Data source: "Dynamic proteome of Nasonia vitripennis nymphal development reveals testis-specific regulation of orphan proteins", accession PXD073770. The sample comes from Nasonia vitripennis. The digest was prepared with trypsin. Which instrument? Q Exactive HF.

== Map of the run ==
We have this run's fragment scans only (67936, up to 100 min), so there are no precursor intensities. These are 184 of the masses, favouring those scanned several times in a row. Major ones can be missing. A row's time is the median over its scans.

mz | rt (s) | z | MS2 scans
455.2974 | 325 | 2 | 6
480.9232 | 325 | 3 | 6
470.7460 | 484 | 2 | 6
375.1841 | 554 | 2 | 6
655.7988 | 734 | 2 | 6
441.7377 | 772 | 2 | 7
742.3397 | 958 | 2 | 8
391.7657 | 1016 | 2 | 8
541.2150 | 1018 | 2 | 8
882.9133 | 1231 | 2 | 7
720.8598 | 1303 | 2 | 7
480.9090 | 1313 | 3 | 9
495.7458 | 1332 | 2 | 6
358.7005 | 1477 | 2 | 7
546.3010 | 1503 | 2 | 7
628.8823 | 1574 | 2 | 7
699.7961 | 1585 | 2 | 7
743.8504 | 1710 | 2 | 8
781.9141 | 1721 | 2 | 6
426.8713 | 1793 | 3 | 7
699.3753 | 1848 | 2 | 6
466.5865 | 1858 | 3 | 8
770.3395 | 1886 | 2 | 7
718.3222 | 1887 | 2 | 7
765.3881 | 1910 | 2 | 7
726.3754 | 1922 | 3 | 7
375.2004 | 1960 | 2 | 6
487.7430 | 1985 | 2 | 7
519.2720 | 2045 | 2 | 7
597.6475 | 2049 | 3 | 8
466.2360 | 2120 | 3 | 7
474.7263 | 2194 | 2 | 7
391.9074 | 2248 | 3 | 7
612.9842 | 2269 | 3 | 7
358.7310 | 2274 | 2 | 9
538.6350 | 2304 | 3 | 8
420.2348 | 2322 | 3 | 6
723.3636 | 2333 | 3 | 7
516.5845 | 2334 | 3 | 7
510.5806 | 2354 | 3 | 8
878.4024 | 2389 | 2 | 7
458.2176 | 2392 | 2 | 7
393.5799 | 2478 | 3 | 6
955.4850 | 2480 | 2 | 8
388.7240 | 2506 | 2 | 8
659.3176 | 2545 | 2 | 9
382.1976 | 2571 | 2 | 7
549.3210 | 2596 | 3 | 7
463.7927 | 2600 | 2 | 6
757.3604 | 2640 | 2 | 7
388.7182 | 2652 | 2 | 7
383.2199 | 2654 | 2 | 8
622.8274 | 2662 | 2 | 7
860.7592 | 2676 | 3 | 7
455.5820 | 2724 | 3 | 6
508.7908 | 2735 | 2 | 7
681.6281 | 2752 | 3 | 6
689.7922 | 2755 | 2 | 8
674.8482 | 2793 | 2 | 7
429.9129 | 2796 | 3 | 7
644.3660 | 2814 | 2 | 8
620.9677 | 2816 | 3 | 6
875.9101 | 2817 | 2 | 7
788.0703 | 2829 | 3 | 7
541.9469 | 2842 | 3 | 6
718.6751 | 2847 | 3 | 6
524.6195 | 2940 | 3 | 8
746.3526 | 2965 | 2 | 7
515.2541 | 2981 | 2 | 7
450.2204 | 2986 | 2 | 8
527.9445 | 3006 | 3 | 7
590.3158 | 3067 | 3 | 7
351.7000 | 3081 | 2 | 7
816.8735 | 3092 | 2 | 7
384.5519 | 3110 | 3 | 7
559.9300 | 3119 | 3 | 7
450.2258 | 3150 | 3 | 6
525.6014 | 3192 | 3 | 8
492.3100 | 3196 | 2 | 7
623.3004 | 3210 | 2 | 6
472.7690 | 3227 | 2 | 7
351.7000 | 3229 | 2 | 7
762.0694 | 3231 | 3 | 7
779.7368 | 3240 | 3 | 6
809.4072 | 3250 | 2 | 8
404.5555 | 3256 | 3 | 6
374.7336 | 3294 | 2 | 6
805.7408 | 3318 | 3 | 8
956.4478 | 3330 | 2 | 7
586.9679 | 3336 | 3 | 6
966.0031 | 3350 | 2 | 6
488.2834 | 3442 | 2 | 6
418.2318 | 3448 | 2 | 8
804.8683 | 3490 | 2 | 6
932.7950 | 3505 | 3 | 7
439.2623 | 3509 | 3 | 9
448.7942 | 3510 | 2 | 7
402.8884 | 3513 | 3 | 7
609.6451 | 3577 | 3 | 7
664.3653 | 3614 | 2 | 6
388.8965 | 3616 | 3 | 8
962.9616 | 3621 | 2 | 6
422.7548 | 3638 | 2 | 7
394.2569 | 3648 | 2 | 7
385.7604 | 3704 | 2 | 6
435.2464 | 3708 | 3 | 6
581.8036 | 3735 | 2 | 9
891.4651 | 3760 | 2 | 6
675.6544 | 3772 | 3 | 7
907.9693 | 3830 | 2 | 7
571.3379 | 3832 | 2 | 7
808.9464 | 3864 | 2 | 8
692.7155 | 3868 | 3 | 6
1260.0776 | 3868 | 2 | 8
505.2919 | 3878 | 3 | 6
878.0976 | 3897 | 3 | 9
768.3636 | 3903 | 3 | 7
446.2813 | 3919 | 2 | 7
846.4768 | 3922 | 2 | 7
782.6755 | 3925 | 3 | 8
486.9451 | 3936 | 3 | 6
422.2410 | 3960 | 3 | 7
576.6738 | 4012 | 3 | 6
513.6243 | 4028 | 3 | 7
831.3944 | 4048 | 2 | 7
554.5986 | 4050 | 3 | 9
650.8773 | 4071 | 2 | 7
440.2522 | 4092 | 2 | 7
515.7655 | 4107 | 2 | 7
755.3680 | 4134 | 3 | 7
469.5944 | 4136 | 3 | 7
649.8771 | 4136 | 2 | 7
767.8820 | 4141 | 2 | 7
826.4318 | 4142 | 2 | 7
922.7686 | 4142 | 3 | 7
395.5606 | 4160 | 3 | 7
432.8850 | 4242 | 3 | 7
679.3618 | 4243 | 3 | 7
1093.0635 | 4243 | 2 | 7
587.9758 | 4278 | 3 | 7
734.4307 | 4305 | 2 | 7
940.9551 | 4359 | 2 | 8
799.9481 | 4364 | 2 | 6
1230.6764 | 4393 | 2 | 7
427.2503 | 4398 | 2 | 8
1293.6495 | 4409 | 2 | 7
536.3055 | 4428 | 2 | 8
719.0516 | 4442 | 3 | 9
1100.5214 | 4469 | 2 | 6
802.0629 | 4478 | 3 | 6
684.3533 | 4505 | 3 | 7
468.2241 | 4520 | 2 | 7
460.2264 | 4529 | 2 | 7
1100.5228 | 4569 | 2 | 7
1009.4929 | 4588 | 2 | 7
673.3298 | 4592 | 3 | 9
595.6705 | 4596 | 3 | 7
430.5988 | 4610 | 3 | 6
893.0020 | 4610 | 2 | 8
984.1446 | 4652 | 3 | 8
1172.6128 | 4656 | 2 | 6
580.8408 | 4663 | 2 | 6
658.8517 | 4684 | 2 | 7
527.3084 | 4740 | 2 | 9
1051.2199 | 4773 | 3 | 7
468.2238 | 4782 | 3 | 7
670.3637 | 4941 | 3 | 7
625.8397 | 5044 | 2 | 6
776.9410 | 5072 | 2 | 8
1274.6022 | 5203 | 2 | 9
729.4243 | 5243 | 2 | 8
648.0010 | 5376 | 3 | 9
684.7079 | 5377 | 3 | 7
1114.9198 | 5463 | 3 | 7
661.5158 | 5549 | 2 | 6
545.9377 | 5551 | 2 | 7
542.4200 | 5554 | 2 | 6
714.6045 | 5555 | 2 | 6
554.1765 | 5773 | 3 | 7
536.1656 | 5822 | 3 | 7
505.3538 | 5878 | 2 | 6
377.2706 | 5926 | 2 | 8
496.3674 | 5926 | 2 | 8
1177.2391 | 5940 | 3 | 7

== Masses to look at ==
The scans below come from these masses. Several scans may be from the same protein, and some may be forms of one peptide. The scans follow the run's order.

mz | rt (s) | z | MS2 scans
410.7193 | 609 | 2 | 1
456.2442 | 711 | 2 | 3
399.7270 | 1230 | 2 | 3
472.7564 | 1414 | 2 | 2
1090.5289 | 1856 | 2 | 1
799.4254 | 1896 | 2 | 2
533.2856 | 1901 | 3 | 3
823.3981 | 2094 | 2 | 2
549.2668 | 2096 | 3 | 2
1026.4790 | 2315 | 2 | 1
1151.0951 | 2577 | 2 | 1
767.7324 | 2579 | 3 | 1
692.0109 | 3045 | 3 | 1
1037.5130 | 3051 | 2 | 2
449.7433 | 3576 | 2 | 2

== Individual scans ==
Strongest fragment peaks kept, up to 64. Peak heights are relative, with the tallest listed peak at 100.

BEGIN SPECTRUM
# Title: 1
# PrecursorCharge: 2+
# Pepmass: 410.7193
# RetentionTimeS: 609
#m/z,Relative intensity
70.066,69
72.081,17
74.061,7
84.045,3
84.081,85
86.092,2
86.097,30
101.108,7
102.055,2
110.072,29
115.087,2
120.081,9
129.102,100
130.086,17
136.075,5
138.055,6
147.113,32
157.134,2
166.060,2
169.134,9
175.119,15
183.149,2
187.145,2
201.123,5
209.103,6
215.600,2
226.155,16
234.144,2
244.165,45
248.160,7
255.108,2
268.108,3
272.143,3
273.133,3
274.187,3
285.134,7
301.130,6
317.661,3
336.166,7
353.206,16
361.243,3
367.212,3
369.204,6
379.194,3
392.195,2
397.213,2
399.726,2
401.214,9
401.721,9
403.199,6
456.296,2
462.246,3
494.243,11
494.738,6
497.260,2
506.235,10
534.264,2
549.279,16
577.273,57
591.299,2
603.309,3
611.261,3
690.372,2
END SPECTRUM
Peak labels:
y1 +K	147.113
y2 +P	244.165
y6++	353.206
b4	506.235
b5 +A	577.273
y1-H2O	129.102
y1-NH3	130.086
y2-H2O	226.155
b2-NH3	255.108
a5	549.279
int(YAAP)	403.199
int(RYAA)	462.246
imm(P)	70.066
imm(K-NH3)	84.081
imm(K)	101.108
imm(Y)	136.075
Candidate: DRYAAPK
Assignment confidence: 50%
Competing matches: anything else (confidence 50%)
From: non-specific serine/threonine protein kinase (A0A7M7T6N7), if the peptide is right

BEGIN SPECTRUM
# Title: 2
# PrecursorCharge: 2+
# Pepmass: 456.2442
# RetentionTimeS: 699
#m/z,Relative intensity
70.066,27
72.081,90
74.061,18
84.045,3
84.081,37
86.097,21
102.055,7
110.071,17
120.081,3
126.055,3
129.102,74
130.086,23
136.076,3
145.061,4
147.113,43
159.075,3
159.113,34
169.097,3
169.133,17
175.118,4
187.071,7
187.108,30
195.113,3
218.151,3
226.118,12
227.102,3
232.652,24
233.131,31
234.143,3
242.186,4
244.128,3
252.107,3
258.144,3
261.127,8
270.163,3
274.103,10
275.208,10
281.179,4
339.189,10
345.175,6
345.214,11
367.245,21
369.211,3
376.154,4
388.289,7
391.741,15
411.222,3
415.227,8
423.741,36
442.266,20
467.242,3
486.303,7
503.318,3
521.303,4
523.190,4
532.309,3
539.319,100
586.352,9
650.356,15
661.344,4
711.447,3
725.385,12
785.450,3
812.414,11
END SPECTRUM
Peak labels:
y1 +K	147.113
y3 +PT	345.214
y4 +P	442.266
y5 +P	539.319
y5++	270.163
y7 +GE	725.385
y8 +S	812.414
b2 +VS	187.108
b3 +G	244.128
y1-H2O	129.102
y1-NH3	130.086
y5-H2O	521.303
y6-H2O	650.356
b2-H2O	169.097
b3-H2O	226.118
a2	159.113
int(SG)	145.061
int(GE-CO)	159.075
int(GE)	187.071
int(PP)	195.113
int(EP)	227.102
int(SGE)	274.103
imm(P)	70.066
imm(V)	72.081
imm(T)	74.061
imm(E-H2O)	84.045
imm(K-NH3)	84.081
imm(E)	102.055
Candidate: VSGEPPPTK
Assignment confidence: 99%
From: non-specific serine/threonine protein kinase (A0A7M7T6N7)

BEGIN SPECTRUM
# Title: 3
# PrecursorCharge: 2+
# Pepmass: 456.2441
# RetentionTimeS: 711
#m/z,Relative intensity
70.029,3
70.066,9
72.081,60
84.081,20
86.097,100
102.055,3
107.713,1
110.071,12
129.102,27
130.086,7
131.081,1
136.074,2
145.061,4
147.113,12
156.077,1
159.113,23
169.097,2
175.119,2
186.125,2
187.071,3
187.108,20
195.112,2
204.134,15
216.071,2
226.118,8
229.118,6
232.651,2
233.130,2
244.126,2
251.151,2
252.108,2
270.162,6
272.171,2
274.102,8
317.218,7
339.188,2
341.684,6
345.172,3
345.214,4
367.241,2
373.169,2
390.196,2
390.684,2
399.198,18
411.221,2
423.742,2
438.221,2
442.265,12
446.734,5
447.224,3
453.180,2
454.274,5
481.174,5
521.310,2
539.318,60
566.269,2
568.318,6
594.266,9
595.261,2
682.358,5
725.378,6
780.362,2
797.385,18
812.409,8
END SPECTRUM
Same precursor as scan 2 and at about the same time. The peaks in common include that scan's b3, y1, y3, y4, y5, y5++, y7 and y8.
Peak labels:
y1 +K	147.113
y3 +PT	345.214
y4 +P	442.265
y5 +P	539.318
y5++	270.162
y7 +GE	725.378
y8 +S	812.409
b2 +VS	187.108
b3 +G	244.126
b4 +E	373.169
y1-H2O	129.102
y1-NH3	130.086
y5-H2O	521.310
b2-H2O	169.097
b3-H2O	226.118
a2	159.113
int(SG)	145.061
int(GE)	187.071
int(PP)	195.112
int(SGE)	274.102
imm(P)	70.066
imm(V)	72.081
imm(K-NH3)	84.081
imm(E)	102.055
Candidate: VSGEPPPTK
Assignment confidence: 99%
From: non-specific serine/threonine protein kinase (A0A7M7T6N7)

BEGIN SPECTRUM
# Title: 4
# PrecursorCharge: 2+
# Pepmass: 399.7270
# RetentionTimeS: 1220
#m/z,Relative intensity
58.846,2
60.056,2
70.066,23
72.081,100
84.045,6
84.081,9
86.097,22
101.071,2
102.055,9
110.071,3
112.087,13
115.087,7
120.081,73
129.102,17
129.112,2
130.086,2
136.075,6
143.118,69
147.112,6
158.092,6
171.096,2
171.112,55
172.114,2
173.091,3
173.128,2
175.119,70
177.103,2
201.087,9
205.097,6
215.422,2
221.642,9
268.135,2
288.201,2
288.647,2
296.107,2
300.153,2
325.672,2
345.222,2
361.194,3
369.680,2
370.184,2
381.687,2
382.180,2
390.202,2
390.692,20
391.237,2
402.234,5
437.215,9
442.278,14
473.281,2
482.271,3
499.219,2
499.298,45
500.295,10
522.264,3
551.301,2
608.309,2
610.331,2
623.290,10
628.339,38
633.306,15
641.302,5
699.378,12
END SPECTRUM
Peak labels:
y1 +R	175.119
y2 +L	288.201
y3 +G	345.222
y4 +P	442.278
y4++	221.642
y5 +G	499.298
y6 +E	628.339
y7 +A	699.378
b2 +VA	171.112
b3 +E	300.153
y1-NH3	158.092
y5-NH3	482.271
y6-H2O	610.331
a2	143.118
int(AE-CO)	173.091
int(AE)	201.087
imm(P)	70.066
imm(V)	72.081
imm(E-H2O)	84.045
imm(L/I)	86.097
imm(E)	102.055
imm(R-NH3)	112.087
imm(R)	129.112
b2 isotope	172.114
Candidate: VAEGPGLR
Assignment confidence: 99%
From: non-specific serine/threonine protein kinase (A0A7M7T6N7)

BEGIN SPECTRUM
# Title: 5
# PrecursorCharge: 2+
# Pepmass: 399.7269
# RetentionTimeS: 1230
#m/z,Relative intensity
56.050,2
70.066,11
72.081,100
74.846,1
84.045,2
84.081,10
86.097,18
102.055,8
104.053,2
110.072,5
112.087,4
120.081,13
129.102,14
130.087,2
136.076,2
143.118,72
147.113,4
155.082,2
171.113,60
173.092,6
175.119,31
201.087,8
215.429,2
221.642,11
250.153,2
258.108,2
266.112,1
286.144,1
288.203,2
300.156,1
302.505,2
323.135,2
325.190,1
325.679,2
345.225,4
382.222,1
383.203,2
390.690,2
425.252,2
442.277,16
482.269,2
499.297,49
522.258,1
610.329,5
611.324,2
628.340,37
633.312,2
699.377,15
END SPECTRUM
Same precursor as scan 4 and at about the same time. Recurring here: scan 4's y1, y2, y3, y4, y4++, y5, y6 and y7.
Peak labels:
y1 +R	175.119
y2 +L	288.203
y3 +G	345.225
y4 +P	442.277
y4++	221.642
y5 +G	499.297
y5++	250.153
y6 +E	628.340
y7 +A	699.377
b2 +VA	171.113
b3 +E	300.156
y4-NH3	425.252
y5-NH3	482.269
y6-H2O	610.329
a2	143.118
int(GP)	155.082
int(AE-CO)	173.092
int(AE)	201.087
int(AEG)	258.108
imm(P)	70.066
imm(V)	72.081
imm(E-H2O)	84.045
imm(L/I)	86.097
imm(E)	102.055
imm(R-NH3)	112.087
Candidate: VAEGPGLR
Assignment confidence: 99%
From: non-specific serine/threonine protein kinase (A0A7M7T6N7)

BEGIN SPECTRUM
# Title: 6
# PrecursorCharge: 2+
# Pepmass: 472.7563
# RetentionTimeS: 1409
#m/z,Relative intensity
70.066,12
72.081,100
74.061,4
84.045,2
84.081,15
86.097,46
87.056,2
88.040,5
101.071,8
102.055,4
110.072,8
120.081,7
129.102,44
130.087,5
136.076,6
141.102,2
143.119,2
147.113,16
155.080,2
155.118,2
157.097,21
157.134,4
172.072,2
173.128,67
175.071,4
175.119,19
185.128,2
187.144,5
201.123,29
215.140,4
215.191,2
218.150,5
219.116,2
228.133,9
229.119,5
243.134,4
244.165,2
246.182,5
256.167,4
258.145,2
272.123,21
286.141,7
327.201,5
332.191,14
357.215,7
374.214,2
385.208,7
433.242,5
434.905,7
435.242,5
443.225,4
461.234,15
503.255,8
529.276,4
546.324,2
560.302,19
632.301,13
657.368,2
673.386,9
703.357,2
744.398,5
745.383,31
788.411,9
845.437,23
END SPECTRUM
Peak labels:
y1 +K	147.113
y3 +GQ	332.191
y4 +E	461.234
y5 +V	560.302
y6 +L	673.386
y7 +D	788.411
y8 +G	845.437
b2 +VG	157.097
b3 +D	272.123
b4 +L	385.208
y1-NH3	130.087
y2-NH3	258.145
y4-H2O	443.225
a2	129.102
a4	357.215
int(DL-CO)	201.123
int(DL)	229.119
int(GDL)	286.141
imm(V)	72.081
imm(E-H2O)	84.045
imm(K-NH3)	84.081
imm(L/I)	86.097
imm(D)	88.040
imm(Q)	101.071
imm(E)	102.055
Candidate: VGDLVEGQK
Assignment confidence: 99%
From: non-specific serine/threonine protein kinase (A0A7M7T6N7)

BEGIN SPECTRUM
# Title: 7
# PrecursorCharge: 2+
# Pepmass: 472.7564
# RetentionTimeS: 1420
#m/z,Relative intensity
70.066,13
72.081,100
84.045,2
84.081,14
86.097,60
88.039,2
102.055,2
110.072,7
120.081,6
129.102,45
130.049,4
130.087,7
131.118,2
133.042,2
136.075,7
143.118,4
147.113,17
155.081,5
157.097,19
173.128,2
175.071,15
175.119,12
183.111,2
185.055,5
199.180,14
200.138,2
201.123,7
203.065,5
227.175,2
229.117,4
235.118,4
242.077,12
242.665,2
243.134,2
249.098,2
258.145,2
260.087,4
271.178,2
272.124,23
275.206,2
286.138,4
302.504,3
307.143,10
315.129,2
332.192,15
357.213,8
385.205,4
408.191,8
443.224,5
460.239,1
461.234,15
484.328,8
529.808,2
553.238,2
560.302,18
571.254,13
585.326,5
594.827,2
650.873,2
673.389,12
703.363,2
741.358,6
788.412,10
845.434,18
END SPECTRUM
Same precursor as scan 6 and at about the same time. Shared peaks include scan 6's b4, y1, y3, y4, y5, y6, y7 and y8.
Peak labels:
y1 +K	147.113
y3 +GQ	332.192
y4 +E	461.234
y5 +V	560.302
y6 +L	673.389
y7 +D	788.412
y8 +G	845.434
b2 +VG	157.097
b3 +D	272.124
b4 +L	385.205
y1-NH3	130.087
y2-NH3	258.145
y4-H2O	443.224
a2	129.102
a4	357.213
int(DL-CO)	201.123
int(DL)	229.117
int(GDL)	286.138
int(EGQ)	315.129
imm(V)	72.081
imm(E-H2O)	84.045
imm(K-NH3)	84.081
imm(L/I)	86.097
imm(D)	88.039
imm(E)	102.055
Candidate: VGDLVEGQK
Assignment confidence: 99%
From: non-specific serine/threonine protein kinase (A0A7M7T6N7)

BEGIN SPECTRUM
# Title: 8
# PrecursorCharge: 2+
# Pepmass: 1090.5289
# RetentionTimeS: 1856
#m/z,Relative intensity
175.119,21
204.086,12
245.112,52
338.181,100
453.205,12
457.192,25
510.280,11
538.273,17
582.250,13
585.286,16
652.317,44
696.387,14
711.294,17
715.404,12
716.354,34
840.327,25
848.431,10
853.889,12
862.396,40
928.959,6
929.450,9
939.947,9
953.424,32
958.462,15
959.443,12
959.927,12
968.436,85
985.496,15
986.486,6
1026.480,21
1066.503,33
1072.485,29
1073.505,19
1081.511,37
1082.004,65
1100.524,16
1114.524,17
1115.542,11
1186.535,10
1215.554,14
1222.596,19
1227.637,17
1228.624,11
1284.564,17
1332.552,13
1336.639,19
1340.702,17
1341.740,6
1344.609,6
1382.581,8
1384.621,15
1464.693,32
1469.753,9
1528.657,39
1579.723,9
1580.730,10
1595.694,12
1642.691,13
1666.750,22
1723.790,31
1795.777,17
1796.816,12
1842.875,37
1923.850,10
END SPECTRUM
Peak labels:
y1 +R	175.119
y2 +Y	338.181
y3 +D	453.205
y4 +E	582.250
y5 +E	711.294
y6 +E	840.327
y7 +I	953.424
y8 +I	1066.503
y10 +GV	1222.596
y11 +N	1336.639
y12 +Q	1464.693
y13 +D	1579.723
y14 +S	1666.750
y15 +E	1795.777
y16 +Q	1923.850
y17++ +K	1026.480
b6	716.354
b8 +QN	958.462
b11 +GVI	1227.637
b12 +I	1340.702
b13 +E	1469.753
b16 +EED	1842.875
precursor-H2O++	1081.511
precursor-NH3++	1082.004
y13 isotope	1580.730
Candidate: KKQESDQNGVIIEEEDYR
Assignment confidence: 99%
From: non-specific serine/threonine protein kinase (A0A7M7T6N7)

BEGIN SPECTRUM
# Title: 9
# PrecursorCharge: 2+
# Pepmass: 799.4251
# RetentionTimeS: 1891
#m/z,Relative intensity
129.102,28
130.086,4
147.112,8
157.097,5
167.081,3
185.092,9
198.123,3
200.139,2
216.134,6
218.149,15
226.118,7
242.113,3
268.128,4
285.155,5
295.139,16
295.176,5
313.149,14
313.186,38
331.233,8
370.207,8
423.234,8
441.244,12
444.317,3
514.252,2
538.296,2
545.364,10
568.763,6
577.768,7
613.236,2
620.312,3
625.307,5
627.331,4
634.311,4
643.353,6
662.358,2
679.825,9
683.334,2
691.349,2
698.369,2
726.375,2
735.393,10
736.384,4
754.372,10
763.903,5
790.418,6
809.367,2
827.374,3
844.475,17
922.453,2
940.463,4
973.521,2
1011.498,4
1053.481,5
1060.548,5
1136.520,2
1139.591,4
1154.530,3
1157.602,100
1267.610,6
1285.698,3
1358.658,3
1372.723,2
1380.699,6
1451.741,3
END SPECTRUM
Peak labels:
y1 +K	147.112
y2 +A	218.149
y3 +L	331.233
y4 +L	444.317
y5 +T	545.364
y8 +PSD	844.475
y9 +E	973.521
y10 +S	1060.548
y11 +P	1157.602
y12 +K	1285.698
y12++	643.353
y13 +S	1372.723
y14++ +P	735.393
y15++ +G	763.903
b3 +AGP	226.118
b4 +S	313.149
b5 +K	441.244
b6 +P	538.296
b8 +SE	754.372
b11 +PSD	1053.481
b12 +T	1154.530
b12++	577.768
b13 +L	1267.610
b13++	634.311
b14 +L	1380.699
b15 +A	1451.741
b15++	726.375
y1-H2O	129.102
y1-NH3	130.086
y2-H2O	200.139
y11-H2O	1139.591
b4-H2O	295.139
b5-H2O	423.234
b12-H2O	1136.520
b12-H2O++	568.763
b13-H2O++	625.307
a3	198.123
a4	285.155
precursor-H2O++	790.418
int(PS-CO)	157.097
int(PS-H2O)	167.081
int(PS)	185.092
int(SK)	216.134
int(GPS)	242.113
int(PSK-H2O)	295.176
int(PSK)	313.186
int(GPSK)	370.207
int(PSDTL)	514.252
int(PSDTLL)	627.331
Candidate: AGPSKPSEPSDTLLAK
Assignment confidence: 99%
From: non-specific serine/threonine protein kinase (A0A7M7T6N7)

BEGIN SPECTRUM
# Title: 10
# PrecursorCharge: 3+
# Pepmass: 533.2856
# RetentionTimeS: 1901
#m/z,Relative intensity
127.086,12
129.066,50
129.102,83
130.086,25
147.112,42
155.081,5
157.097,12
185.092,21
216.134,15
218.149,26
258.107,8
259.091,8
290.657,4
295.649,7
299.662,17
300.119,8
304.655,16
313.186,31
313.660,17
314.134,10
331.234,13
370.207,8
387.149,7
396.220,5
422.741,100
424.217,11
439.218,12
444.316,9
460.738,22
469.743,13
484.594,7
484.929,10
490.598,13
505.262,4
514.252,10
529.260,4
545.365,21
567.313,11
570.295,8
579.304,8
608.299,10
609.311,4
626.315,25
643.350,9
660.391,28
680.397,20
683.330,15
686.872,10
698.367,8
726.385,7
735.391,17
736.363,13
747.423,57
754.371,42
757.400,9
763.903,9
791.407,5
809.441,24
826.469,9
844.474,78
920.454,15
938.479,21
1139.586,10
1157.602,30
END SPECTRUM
The same neutral mass as scan 9, at another charge and at about the same time. Recurring here: that scan's y3, y4, y5, y8, y11, y12++, y14++ and y15++.
Peak labels:
y1 +K	147.112
y2 +A	218.149
y3 +L	331.234
y4 +L	444.316
y5 +T	545.365
y6 +D	660.391
y7 +S	747.423
y8 +P	844.474
y8++	422.741
y11 +PSE	1157.602
y11++	579.304
y12++ +K	643.350
y13++ +S	686.872
y14++ +P	735.391
y14+++	490.598
y15++ +G	763.903
b2 +AG	129.066
b8	754.371
y1-H2O	129.102
y1-NH3	130.086
y8-H2O	826.469
y11-H2O	1139.586
y11-H2O++	570.295
b5-NH3	424.217
b7-NH3	608.299
b7-NH3++	304.655
b8-H2O	736.363
int(GP-CO)	127.086
int(GP)	155.081
int(PS-CO)	157.097
int(PS)	185.092
int(SK)	216.134
int(PSD)	300.119
int(PSK)	313.186
int(PSE)	314.134
int(GPSK)	370.207
int(PSDTL)	514.252
int(PSKPSE)	626.315
Candidate: AGPSKPSEPSDTLLAK
Assignment confidence: 99%
From: non-specific serine/threonine protein kinase (A0A7M7T6N7)

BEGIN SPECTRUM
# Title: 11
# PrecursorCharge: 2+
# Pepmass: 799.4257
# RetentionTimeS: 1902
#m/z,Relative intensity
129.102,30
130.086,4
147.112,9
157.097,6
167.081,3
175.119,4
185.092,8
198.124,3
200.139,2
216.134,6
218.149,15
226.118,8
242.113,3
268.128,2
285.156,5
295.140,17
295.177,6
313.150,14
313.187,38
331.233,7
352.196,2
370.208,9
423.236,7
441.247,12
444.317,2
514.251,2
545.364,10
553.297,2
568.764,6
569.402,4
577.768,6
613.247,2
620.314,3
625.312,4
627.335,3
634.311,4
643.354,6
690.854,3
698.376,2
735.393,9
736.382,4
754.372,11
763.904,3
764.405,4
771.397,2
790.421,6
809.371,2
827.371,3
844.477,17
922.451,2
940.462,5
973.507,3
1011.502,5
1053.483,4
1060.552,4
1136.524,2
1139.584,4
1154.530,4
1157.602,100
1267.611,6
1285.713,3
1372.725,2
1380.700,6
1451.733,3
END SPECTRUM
The same precursor as scan 9 and at about the same time. The peaks in common include that scan's y5, y8, y10, y11, y12++, y13, y14++ and y15++.
Peak labels:
y1 +K	147.112
y2 +A	218.149
y3 +L	331.233
y4 +L	444.317
y5 +T	545.364
y8 +PSD	844.477
y10 +SE	1060.552
y11 +P	1157.602
y12++ +K	643.354
y13 +S	1372.725
y14++ +P	735.393
y15++ +G	763.904
b3 +AGP	226.118
b4 +S	313.150
b5 +K	441.247
b8 +PSE	754.372
b11 +PSD	1053.483
b12 +T	1154.530
b12++	577.768
b13 +L	1267.611
b13++	634.311
b14 +L	1380.700
b14++	690.854
b15 +A	1451.733
y1-H2O	129.102
y1-NH3	130.086
y2-H2O	200.139
y11-H2O	1139.584
b4-H2O	295.140
b5-H2O	423.236
b12-H2O	1136.524
b12-H2O++	568.764
a3	198.124
a4	285.156
precursor-H2O++	790.421
int(PS-CO)	157.097
int(PS-H2O)	167.081
int(PS)	185.092
int(SK)	216.134
int(GPS)	242.113
int(PSK-H2O)	295.177
int(PSK)	313.187
int(GPSK)	370.208
int(PSDTL)	514.251
int(PSEPSD)	613.247
int(PSDTLL)	627.335
y15++ isotope	764.405
Candidate: AGPSKPSEPSDTLLAK
Assignment confidence: 99%
From: non-specific serine/threonine protein kinase (A0A7M7T6N7)

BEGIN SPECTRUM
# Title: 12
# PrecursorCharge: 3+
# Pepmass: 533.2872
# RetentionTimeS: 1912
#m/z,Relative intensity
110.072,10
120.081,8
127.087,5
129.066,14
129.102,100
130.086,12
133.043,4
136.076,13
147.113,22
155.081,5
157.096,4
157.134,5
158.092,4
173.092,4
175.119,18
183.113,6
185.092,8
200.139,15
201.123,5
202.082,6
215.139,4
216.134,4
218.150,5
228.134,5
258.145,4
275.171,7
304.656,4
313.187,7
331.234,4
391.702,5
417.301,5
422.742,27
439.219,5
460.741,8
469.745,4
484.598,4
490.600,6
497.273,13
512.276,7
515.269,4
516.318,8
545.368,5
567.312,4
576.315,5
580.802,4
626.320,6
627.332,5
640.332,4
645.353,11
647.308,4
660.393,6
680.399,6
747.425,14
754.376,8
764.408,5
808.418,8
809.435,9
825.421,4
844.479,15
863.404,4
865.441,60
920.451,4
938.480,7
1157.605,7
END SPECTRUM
Same neutral mass as scan 11, in a different charge state and at about the same time. Shared peaks include that scan's b8, y1, y2, y3, y5, y8 and y11.
Peak labels:
y1 +K	147.113
y2 +A	218.150
y3 +L	331.234
y5 +TL	545.368
y6 +D	660.393
y7 +S	747.425
y8 +P	844.479
y8++	422.742
y11 +PSE	1157.605
y14+++ +PSK	490.600
b2 +AG	129.066
b8	754.376
y1-H2O	129.102
y1-NH3	130.086
y2-H2O	200.139
y2-NH3	201.123
b7-NH3++	304.656
b10-H2O	920.451
int(PSK)	313.187
int(PSKPS)	497.273
int(PSDTLL)	627.332
Candidate: AGPSKPSEPSDTLLAK
Assignment confidence: 99%
From: non-specific serine/threonine protein kinase (A0A7M7T6N7)

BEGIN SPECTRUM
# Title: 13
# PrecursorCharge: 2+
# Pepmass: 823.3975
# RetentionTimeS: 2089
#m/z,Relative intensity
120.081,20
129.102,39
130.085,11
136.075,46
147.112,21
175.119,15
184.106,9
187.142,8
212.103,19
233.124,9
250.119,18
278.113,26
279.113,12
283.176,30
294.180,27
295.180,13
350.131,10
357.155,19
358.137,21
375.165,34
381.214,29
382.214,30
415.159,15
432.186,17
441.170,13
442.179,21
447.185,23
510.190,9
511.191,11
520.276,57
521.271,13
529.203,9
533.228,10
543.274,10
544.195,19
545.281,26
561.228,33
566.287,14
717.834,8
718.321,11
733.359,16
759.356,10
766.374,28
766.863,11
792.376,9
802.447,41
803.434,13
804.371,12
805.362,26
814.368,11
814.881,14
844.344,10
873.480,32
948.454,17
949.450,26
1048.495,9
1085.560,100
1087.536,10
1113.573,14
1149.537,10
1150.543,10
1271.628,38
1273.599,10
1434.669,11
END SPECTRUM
Peak labels:
y1 +K	147.112
y2 +F	294.180
y4 +PE	520.276
y7 +PGK	802.447
y8 +A	873.480
y10 +PD	1085.560
y12 +GE	1271.628
y14++ +PY	766.374
b2 +NP	212.103
b3 +Y	375.165
b4 +G	432.186
b5 +E	561.228
b8 +PDA	844.344
y1-H2O	129.102
y1-NH3	130.085
b3-H2O	357.155
b3-NH3	358.137
b4-NH3	415.159
a2	184.106
precursor-NH3++	814.881
int(PGK)	283.176
int(YGE)	350.131
int(PYGE)	447.185
imm(F)	120.081
imm(Y)	136.075
Candidate: NPYGEPDAPGKPEFK
Assignment confidence: 99%
From: non-specific serine/threonine protein kinase (A0A7M7T6N7)

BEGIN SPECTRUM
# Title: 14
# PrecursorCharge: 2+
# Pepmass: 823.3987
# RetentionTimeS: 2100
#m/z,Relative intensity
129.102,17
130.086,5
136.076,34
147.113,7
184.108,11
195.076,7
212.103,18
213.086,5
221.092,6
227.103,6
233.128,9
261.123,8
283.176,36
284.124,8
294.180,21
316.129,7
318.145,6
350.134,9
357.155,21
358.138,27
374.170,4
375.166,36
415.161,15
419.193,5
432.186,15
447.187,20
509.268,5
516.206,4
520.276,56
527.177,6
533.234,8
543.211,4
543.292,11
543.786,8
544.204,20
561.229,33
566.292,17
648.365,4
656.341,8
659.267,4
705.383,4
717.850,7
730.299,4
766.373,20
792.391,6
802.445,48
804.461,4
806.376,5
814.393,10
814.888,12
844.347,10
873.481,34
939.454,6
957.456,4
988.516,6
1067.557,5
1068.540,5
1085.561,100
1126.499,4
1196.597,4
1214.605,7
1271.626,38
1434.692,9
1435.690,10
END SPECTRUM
Same precursor as scan 13 and at about the same time. Shared peaks include scan 13's y1, y2, y4, y7, y8, y10, y12 and y14++.
Peak labels:
y1 +K	147.113
y2 +F	294.180
y4 +PE	520.276
y5 +K	648.365
y7 +PG	802.445
y8 +A	873.481
y9 +D	988.516
y10 +P	1085.561
y11 +E	1214.605
y12 +G	1271.626
y13 +Y	1434.692
y13++	717.850
y14++ +P	766.373
b2 +NP	212.103
b3 +Y	375.166
b4 +G	432.186
b5 +E	561.229
b8 +PDA	844.347
y1-H2O	129.102
y1-NH3	130.086
y10-H2O	1067.557
y10-NH3	1068.540
y11-H2O	1196.597
b2-NH3	195.076
b3-H2O	357.155
b3-NH3	358.138
b4-NH3	415.161
b5-NH3	544.204
a2	184.108
a5	533.234
precursor-H2O++	814.393
precursor-NH3++	814.888
int(PD)	213.086
int(YG)	221.092
int(EP)	227.103
int(PY-CO)	233.128
int(PY)	261.123
int(PGK)	283.176
int(GEP)	284.124
int(PYG)	318.145
int(YGE)	350.134
int(PEF)	374.170
int(PYGE)	447.187
int(PGKPE)	509.268
int(PDAPGK)	566.292
int(PGKPEF)	656.341
int(PYGEPD)	659.267
imm(Y)	136.076
y13 isotope	1435.690
Candidate: NPYGEPDAPGKPEFK
Assignment confidence: 99%
From: non-specific serine/threonine protein kinase (A0A7M7T6N7)

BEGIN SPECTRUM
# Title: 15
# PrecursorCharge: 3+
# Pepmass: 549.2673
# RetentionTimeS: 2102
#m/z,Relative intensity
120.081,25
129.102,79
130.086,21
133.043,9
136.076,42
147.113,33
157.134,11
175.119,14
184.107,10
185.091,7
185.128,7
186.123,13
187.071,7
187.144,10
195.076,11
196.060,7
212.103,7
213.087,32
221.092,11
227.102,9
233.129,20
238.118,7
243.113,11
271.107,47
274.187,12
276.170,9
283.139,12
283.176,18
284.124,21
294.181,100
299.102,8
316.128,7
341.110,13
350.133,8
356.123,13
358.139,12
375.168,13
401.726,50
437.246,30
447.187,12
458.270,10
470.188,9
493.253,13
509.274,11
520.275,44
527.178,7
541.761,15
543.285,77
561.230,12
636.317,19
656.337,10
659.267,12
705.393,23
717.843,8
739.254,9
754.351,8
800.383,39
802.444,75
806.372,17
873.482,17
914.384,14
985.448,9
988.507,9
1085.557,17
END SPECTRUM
The same neutral mass as scan 13, in a different charge state and at about the same time. The peaks in common include that scan's b3, b5, y1, y2, y4, y7, y8 and y10.
Peak labels:
y1 +K	147.113
y2 +F	294.181
y4 +PE	520.275
y6 +GK	705.393
y7 +P	802.444
y7++	401.726
y8 +A	873.482
y8++	437.246
y9 +D	988.507
y10 +P	1085.557
y10++	543.285
y12++ +GE	636.317
y13++ +Y	717.843
b2 +NP	212.103
b3 +Y	375.168
b5 +GE	561.230
y1-H2O	129.102
y1-NH3	130.086
y2-H2O	276.170
b2-NH3	195.076
b3-NH3	358.139
a2	184.107
int(PD-CO)	185.091
int(GK)	186.123
int(GE)	187.071
int(PD)	213.087
int(YG)	221.092
int(EP)	227.102
int(PGK)	283.176
int(GEP)	284.124
int(YGE)	350.133
int(PYGE)	447.187
int(PGKPE)	509.274
int(PGKPEF)	656.337
int(PYGEPD)	659.267
imm(F)	120.081
imm(Y)	136.076
Candidate: NPYGEPDAPGKPEFK
Assignment confidence: 99%
From: non-specific serine/threonine protein kinase (A0A7M7T6N7)

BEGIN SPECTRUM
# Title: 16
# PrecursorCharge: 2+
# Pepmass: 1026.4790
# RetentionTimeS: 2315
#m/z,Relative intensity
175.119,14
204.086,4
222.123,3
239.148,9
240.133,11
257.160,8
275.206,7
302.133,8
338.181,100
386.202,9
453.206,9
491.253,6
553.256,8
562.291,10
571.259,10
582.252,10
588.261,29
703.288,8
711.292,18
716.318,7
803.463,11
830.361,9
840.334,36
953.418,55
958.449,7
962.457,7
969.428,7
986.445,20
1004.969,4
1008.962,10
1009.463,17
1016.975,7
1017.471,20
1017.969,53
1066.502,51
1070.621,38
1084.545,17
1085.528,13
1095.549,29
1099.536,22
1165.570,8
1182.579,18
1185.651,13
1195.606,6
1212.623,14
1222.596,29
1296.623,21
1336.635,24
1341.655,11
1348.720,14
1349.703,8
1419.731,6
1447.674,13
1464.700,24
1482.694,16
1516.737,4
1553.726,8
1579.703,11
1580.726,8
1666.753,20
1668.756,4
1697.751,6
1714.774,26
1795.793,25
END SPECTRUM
Compared with scan 8, this peptide measures about 128.10 Da lighter. Shared peaks include scan 8's y6, y7, y8, y10, y11, y12, y14 and y15. Shifted by that mass: scan 8's b6 to 588.261 (b5 here), b8 to 830.361 (b7 here), b11 to 1099.536 (b10 here), b12 to 1212.623 (b11 here), b13 to 1341.655 (b12 here).
Peak labels:
y1 +R	175.119
y2 +Y	338.181
y3 +D	453.206
y4 +E	582.252
y5 +E	711.292
y6 +E	840.334
y7 +I	953.418
y8 +I	1066.502
y9 +V	1165.570
y10 +G	1222.596
y11 +N	1336.635
y12 +Q	1464.700
y14 +SD	1666.753
y15 +E	1795.793
b2 +KQ	257.160
b3 +E	386.202
b5 +SD	588.261
b6 +Q	716.318
b7 +N	830.361
b9 +GV	986.445
b10 +I	1099.536
b11 +I	1212.623
b12 +E	1341.655
b15 +EED	1714.774
y12-NH3	1447.674
b2-H2O	239.148
b2-NH3	240.133
b9-NH3	969.428
b15-NH3	1697.751
precursor-H2O++	1017.471
precursor-NH3++	1017.969
Candidate: KQESDQNGVIIEEEDYR
Assignment confidence: 99%
From: non-specific serine/threonine protein kinase (A0A7M7T6N7)

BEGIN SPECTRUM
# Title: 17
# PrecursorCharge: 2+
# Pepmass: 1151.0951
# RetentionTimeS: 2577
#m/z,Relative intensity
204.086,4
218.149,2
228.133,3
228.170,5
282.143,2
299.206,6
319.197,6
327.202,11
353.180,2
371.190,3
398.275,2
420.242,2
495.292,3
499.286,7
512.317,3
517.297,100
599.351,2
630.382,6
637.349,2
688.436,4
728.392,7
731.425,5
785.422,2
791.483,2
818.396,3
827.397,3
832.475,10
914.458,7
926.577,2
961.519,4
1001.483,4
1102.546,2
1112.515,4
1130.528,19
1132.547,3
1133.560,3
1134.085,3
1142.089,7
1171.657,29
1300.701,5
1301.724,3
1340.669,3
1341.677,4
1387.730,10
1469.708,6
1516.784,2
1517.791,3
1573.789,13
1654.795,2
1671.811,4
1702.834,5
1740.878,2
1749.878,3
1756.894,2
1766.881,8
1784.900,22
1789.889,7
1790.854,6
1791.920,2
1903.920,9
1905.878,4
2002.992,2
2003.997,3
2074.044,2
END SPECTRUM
Peak labels:
y2 +AK	218.149
y3 +T	319.197
y4 +T	420.242
y5 +P	517.297
y6 +I	630.382
y7 +T	731.425
y8 +T	832.475
y9 +E	961.519
y11 +PL	1171.657
y12 +E	1300.701
y13 +S	1387.730
y14 +E	1516.784
y15 +G	1573.789
y16 +E	1702.834
y17 +S	1789.889
y18 +N	1903.920
y19 +V	2002.992
y20 +A	2074.044
b2 +VK	228.170
b3 +A	299.206
b4 +V	398.275
b5 +N	512.317
b6 +S	599.351
b7 +E	728.392
b8 +G	785.422
b9 +E	914.458
b10 +S	1001.483
b11 +E	1130.528
b13 +PL	1340.669
b14 +E	1469.708
b16 +TT	1671.811
b17 +I	1784.900
y5-H2O	499.286
b5-NH3	495.292
b11-H2O	1112.515
b16-NH3	1654.795
b16-H2O++	827.397
b17-H2O	1766.881
a17	1756.894
precursor-H2O++	1142.089
int(PTTA)	371.190
b13 isotope	1341.677
y14 isotope	1517.791
y19 isotope	2003.997
Candidate: VKAVNSEGESEPLETTIPTTAK
Assignment confidence: 99%
From: non-specific serine/threonine protein kinase (A0A7M7T6N7)

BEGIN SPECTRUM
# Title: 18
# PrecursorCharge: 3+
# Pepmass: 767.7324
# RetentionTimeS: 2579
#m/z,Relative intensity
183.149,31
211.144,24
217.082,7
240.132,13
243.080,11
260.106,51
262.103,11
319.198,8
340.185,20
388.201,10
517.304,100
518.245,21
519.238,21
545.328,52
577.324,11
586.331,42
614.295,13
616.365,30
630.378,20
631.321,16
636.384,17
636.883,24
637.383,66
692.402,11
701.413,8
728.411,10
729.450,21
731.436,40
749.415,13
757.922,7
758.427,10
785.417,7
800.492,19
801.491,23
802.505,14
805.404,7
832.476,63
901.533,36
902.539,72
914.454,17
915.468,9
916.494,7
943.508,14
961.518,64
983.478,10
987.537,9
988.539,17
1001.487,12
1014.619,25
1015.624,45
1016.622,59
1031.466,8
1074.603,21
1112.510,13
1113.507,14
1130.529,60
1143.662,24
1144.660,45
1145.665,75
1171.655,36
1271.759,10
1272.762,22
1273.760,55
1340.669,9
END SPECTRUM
The same neutral mass as scan 17, at another charge and at about the same time. Recurring here: scan 17's b10, b11, b13, y3, y6, y8, y9 and y11.
Peak labels:
y3 +TAK	319.198
y6 +IPT	630.378
y8 +TT	832.476
y9 +E	961.518
y10 +L	1074.603
y11 +P	1171.655
y11++	586.331
b8	785.417
b9 +E	914.454
b10 +S	1001.487
b11 +E	1130.529
b12++ +P	614.295
b13 +L	1340.669
y9-H2O	943.508
y11-H2O++	577.324
b2-NH3	211.144
b10-H2O	983.478
b11-H2O	1112.510
b11-NH3	1113.507
int(EPL)	340.185
Candidate: VKAVNSEGESEPLETTIPTTAK
Assignment confidence: 99%
From: non-specific serine/threonine protein kinase (A0A7M7T6N7)

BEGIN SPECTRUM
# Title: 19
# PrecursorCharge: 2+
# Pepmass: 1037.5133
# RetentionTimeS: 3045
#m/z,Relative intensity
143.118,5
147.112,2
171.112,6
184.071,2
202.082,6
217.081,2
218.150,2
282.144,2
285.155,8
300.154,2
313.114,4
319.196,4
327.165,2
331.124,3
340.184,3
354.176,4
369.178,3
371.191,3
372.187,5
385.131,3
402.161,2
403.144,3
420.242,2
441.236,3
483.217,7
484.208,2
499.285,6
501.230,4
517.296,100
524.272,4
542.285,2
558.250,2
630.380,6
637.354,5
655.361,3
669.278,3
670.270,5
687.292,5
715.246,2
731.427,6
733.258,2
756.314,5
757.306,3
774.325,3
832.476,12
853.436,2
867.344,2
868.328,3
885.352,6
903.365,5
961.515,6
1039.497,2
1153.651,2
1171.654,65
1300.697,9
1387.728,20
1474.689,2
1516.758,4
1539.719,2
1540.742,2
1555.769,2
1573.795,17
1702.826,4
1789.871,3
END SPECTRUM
Against scan 18, the neutral mass is about 227.16 Da lighter. The peaks in common include scan 18's y3, y6, y8, y9 and y11. Shifted by that mass: scan 18's b8 to 558.250 (b6 here), b9 to 687.292 (b7 here), b10 to 774.325 (b8 here), b11 to 903.365 (b9 here).
Peak labels:
y1 +K	147.112
y2 +A	218.150
y3 +T	319.196
y4 +T	420.242
y5 +P	517.296
y6 +I	630.380
y7 +T	731.427
y8 +T	832.476
y9 +E	961.515
y11 +PL	1171.654
y12 +E	1300.697
y13 +S	1387.728
y14 +E	1516.758
y15 +G	1573.795
y16 +E	1702.826
y17 +S	1789.871
b2 +AV	171.112
b3 +N	285.155
b4 +S	372.187
b5 +E	501.230
b6 +G	558.250
b7 +E	687.292
b8 +S	774.325
b9 +E	903.365
y5-H2O	499.285
y11-H2O	1153.651
y15-H2O	1555.769
b4-H2O	354.176
b5-H2O	483.217
b5-NH3	484.208
b7-H2O	669.278
b7-NH3	670.270
b8-H2O	756.314
b9-H2O	885.352
b15-H2O	1539.719
a2	143.118
int(NS-H2O)	184.071
int(NS)	202.082
int(SE)	217.081
int(PTT-H2O)	282.144
int(PTT)	300.154
int(NSE-H2O)	313.114
int(NSE)	331.124
int(EPL)	340.184
int(PTTA)	371.191
int(SEGE)	403.144
int(PLET)	441.236
int(PLETTI)	655.361
Candidate: AVNSEGESEPLETTIPTTAK
Assignment confidence: 99%
From: non-specific serine/threonine protein kinase (A0A7M7T6N7)

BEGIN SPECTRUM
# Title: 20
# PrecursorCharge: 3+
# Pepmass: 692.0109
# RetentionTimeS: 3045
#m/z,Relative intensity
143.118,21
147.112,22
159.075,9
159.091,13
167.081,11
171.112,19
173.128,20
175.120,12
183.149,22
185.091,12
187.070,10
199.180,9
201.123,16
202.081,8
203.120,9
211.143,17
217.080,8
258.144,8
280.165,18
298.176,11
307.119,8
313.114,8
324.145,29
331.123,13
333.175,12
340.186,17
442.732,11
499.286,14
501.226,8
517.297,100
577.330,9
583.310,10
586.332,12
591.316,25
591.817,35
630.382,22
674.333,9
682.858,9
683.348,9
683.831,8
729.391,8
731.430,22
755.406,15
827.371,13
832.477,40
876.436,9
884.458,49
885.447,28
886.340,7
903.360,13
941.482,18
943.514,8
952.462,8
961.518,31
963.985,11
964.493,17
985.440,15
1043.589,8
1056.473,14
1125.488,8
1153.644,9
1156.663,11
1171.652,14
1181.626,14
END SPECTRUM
The same neutral mass as scan 19, in a different charge state and at about the same time. Shared peaks include that scan's b9, y1, y5, y6, y7, y8, y9 and y11.
Peak labels:
y1 +K	147.112
y5	517.297
y6 +I	630.382
y7 +T	731.430
y8 +T	832.477
y9 +E	961.518
y11 +PL	1171.652
y11++	586.332
y18++	952.462
b2 +AV	171.112
b5 +NSE	501.226
b9	903.360
y2-NH3	201.123
y5-H2O	499.286
y9-H2O	943.514
y11-H2O	1153.644
y11-H2O++	577.330
b9-NH3	886.340
a2	143.118
int(EPL)	340.186
Candidate: AVNSEGESEPLETTIPTTAK
Assignment confidence: 90%
From: non-specific serine/threonine protein kinase (A0A7M7T6N7)
Likely also present: DSQLWHDSVGIK/2 at m/z 692.85, with b3 331.123, y7 755.406, y8 941.482, b10 1125.488

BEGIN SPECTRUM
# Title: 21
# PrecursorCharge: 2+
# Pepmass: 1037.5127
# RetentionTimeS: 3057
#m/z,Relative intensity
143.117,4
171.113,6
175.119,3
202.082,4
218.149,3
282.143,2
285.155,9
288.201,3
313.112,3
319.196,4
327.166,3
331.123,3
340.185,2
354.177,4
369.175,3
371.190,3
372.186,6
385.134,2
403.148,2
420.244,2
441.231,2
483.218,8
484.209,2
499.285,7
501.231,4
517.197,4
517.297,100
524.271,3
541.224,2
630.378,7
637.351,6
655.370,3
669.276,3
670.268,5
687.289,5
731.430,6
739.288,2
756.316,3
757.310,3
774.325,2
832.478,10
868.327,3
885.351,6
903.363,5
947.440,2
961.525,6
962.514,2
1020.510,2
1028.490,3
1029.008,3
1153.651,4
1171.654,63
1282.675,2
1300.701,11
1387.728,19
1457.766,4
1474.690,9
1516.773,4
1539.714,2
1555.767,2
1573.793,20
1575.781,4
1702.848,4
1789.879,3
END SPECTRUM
The same neutral mass as scan 20, in a different charge state and at about the same time. Recurring here: scan 20's b5, b9, y5, y6, y7, y8, y9 and y11.
Peak labels:
y2 +AK	218.149
y3 +T	319.196
y4 +T	420.244
y5 +P	517.297
y6 +I	630.378
y7 +T	731.430
y8 +T	832.478
y9 +E	961.525
y11 +PL	1171.654
y12 +E	1300.701
y13 +S	1387.728
y14 +E	1516.773
y15 +G	1573.793
y16 +E	1702.848
y17 +S	1789.879
b2 +AV	171.113
b3 +N	285.155
b4 +S	372.186
b5 +E	501.231
b7 +GE	687.289
b8 +S	774.325
b9 +E	903.363
y5-H2O	499.285
y11-H2O	1153.651
y12-H2O	1282.675
y15-H2O	1555.767
b4-H2O	354.177
b5-H2O	483.218
b6-NH3	541.224
b7-H2O	669.276
b7-NH3	670.268
b8-H2O	756.316
b9-H2O	885.351
b15-H2O	1539.714
a2	143.117
precursor-NH3++	1029.008
int(NS)	202.082
int(NSE-H2O)	313.112
int(NSE)	331.123
int(EPL)	340.185
int(PTTA)	371.190
int(SEGE)	403.148
int(PLET)	441.231
Candidate: AVNSEGESEPLETTIPTTAK
Assignment confidence: 99%
From: non-specific serine/threonine protein kinase (A0A7M7T6N7)

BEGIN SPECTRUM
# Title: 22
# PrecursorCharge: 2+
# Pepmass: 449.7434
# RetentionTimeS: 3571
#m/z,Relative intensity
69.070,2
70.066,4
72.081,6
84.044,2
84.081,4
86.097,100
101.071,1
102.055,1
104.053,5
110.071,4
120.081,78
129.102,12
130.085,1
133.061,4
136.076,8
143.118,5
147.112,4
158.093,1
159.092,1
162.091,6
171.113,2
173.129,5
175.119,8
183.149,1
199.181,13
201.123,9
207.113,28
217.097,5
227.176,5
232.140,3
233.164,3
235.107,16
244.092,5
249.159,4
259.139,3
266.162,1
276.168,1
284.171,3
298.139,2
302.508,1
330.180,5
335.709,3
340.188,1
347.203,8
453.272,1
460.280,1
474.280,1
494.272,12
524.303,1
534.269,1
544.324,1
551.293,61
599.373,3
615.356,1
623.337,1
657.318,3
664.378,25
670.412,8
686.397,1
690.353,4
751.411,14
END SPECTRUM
Peak labels:
y1 +R	175.119
y2 +T	276.168
y3 +A	347.203
y4 +F	494.272
y5 +G	551.293
y6 +I	664.378
y7 +S	751.411
b2 +FS	235.107
y1-NH3	158.093
y2-NH3	259.139
b2-H2O	217.097
b3-H2O	330.180
b5-H2O	534.269
a2	207.113
int(IG-CO)	143.118
int(IG)	171.113
int(SI-CO)	173.129
int(SI)	201.123
imm(L/I)	86.097
imm(F)	120.081
Candidate: FSIGFATR
Assignment confidence: 99%
From: non-specific serine/threonine protein kinase (A0A7M7T6N7)

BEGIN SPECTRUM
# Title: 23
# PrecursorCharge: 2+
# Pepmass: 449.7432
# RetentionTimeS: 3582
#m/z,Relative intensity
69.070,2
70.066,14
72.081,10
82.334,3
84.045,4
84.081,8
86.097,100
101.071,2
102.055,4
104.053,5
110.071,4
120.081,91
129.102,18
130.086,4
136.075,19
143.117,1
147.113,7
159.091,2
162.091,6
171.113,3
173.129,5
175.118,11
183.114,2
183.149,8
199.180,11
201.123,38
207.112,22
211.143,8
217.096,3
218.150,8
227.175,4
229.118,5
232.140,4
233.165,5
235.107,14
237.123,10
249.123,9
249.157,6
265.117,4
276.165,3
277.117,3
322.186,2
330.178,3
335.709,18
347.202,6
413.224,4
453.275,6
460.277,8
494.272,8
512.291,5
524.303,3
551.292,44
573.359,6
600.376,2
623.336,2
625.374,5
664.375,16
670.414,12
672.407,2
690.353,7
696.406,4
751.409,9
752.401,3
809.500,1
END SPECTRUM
The same precursor as scan 22 and at about the same time. Shared peaks include scan 22's b2, y1, y2, y3, y4, y5, y6 and y7.
Peak labels:
y1 +R	175.118
y2 +T	276.165
y3 +A	347.202
y4 +F	494.272
y5 +G	551.292
y6 +I	664.375
y7 +S	751.409
b2 +FS	235.107
b2-H2O	217.096
b3-H2O	330.178
a2	207.112
int(IG-CO)	143.117
int(IG)	171.113
int(SI-CO)	173.129
int(SI-H2O)	183.114
int(SI)	201.123
imm(L/I)	86.097
imm(F)	120.081
Candidate: FSIGFATR
Assignment confidence: 99%
From: non-specific serine/threonine protein kinase (A0A7M7T6N7)

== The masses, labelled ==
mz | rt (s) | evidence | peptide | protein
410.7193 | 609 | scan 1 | DRYAAPK (only a guess) | non-specific serine/threonine protein kinase (A0A7M7T6N7), if the peptide is right
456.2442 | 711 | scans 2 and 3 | VSGEPPPTK | non-specific serine/threonine protein kinase (A0A7M7T6N7)
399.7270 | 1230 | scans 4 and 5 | VAEGPGLR | non-specific serine/threonine protein kinase (A0A7M7T6N7)
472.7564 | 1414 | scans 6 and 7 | VGDLVEGQK | non-specific serine/threonine protein kinase (A0A7M7T6N7)
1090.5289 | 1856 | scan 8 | KKQESDQNGVIIEEEDYR | non-specific serine/threonine protein kinase (A0A7M7T6N7)
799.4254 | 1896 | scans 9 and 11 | AGPSKPSEPSDTLLAK | non-specific serine/threonine protein kinase (A0A7M7T6N7)
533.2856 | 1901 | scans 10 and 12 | AGPSKPSEPSDTLLAK | non-specific serine/threonine protein kinase (A0A7M7T6N7)
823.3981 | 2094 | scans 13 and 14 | NPYGEPDAPGKPEFK | non-specific serine/threonine protein kinase (A0A7M7T6N7)
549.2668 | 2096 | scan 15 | NPYGEPDAPGKPEFK | non-specific serine/threonine protein kinase (A0A7M7T6N7)
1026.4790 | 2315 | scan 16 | KQESDQNGVIIEEEDYR | non-specific serine/threonine protein kinase (A0A7M7T6N7)
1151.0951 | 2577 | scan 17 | VKAVNSEGESEPLETTIPTTAK | non-specific serine/threonine protein kinase (A0A7M7T6N7)
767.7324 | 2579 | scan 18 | VKAVNSEGESEPLETTIPTTAK | non-specific serine/threonine protein kinase (A0A7M7T6N7)
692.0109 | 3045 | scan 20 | AVNSEGESEPLETTIPTTAK | non-specific serine/threonine protein kinase (A0A7M7T6N7)
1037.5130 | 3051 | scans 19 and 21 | AVNSEGESEPLETTIPTTAK | non-specific serine/threonine protein kinase (A0A7M7T6N7)
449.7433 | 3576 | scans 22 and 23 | FSIGFATR | non-specific serine/threonine protein kinase (A0A7M7T6N7)

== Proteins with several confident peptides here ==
- Scans 2, 3, 4, 5, 6, 7, 8, 9, 10, 11, 12, 13, 14, 15, 16, 17, 18, 19, 20, 21, 22 and 23: 10 peptides of non-specific serine/threonine protein kinase (A0A7M7T6N7). These scans cover residues 4417-4453, 4492-4499, 4504-4512, 4523-4538, 4568-4576, 4583-4600 and 4603-4610 of its 9453 residues. Scan 1 may belong here too.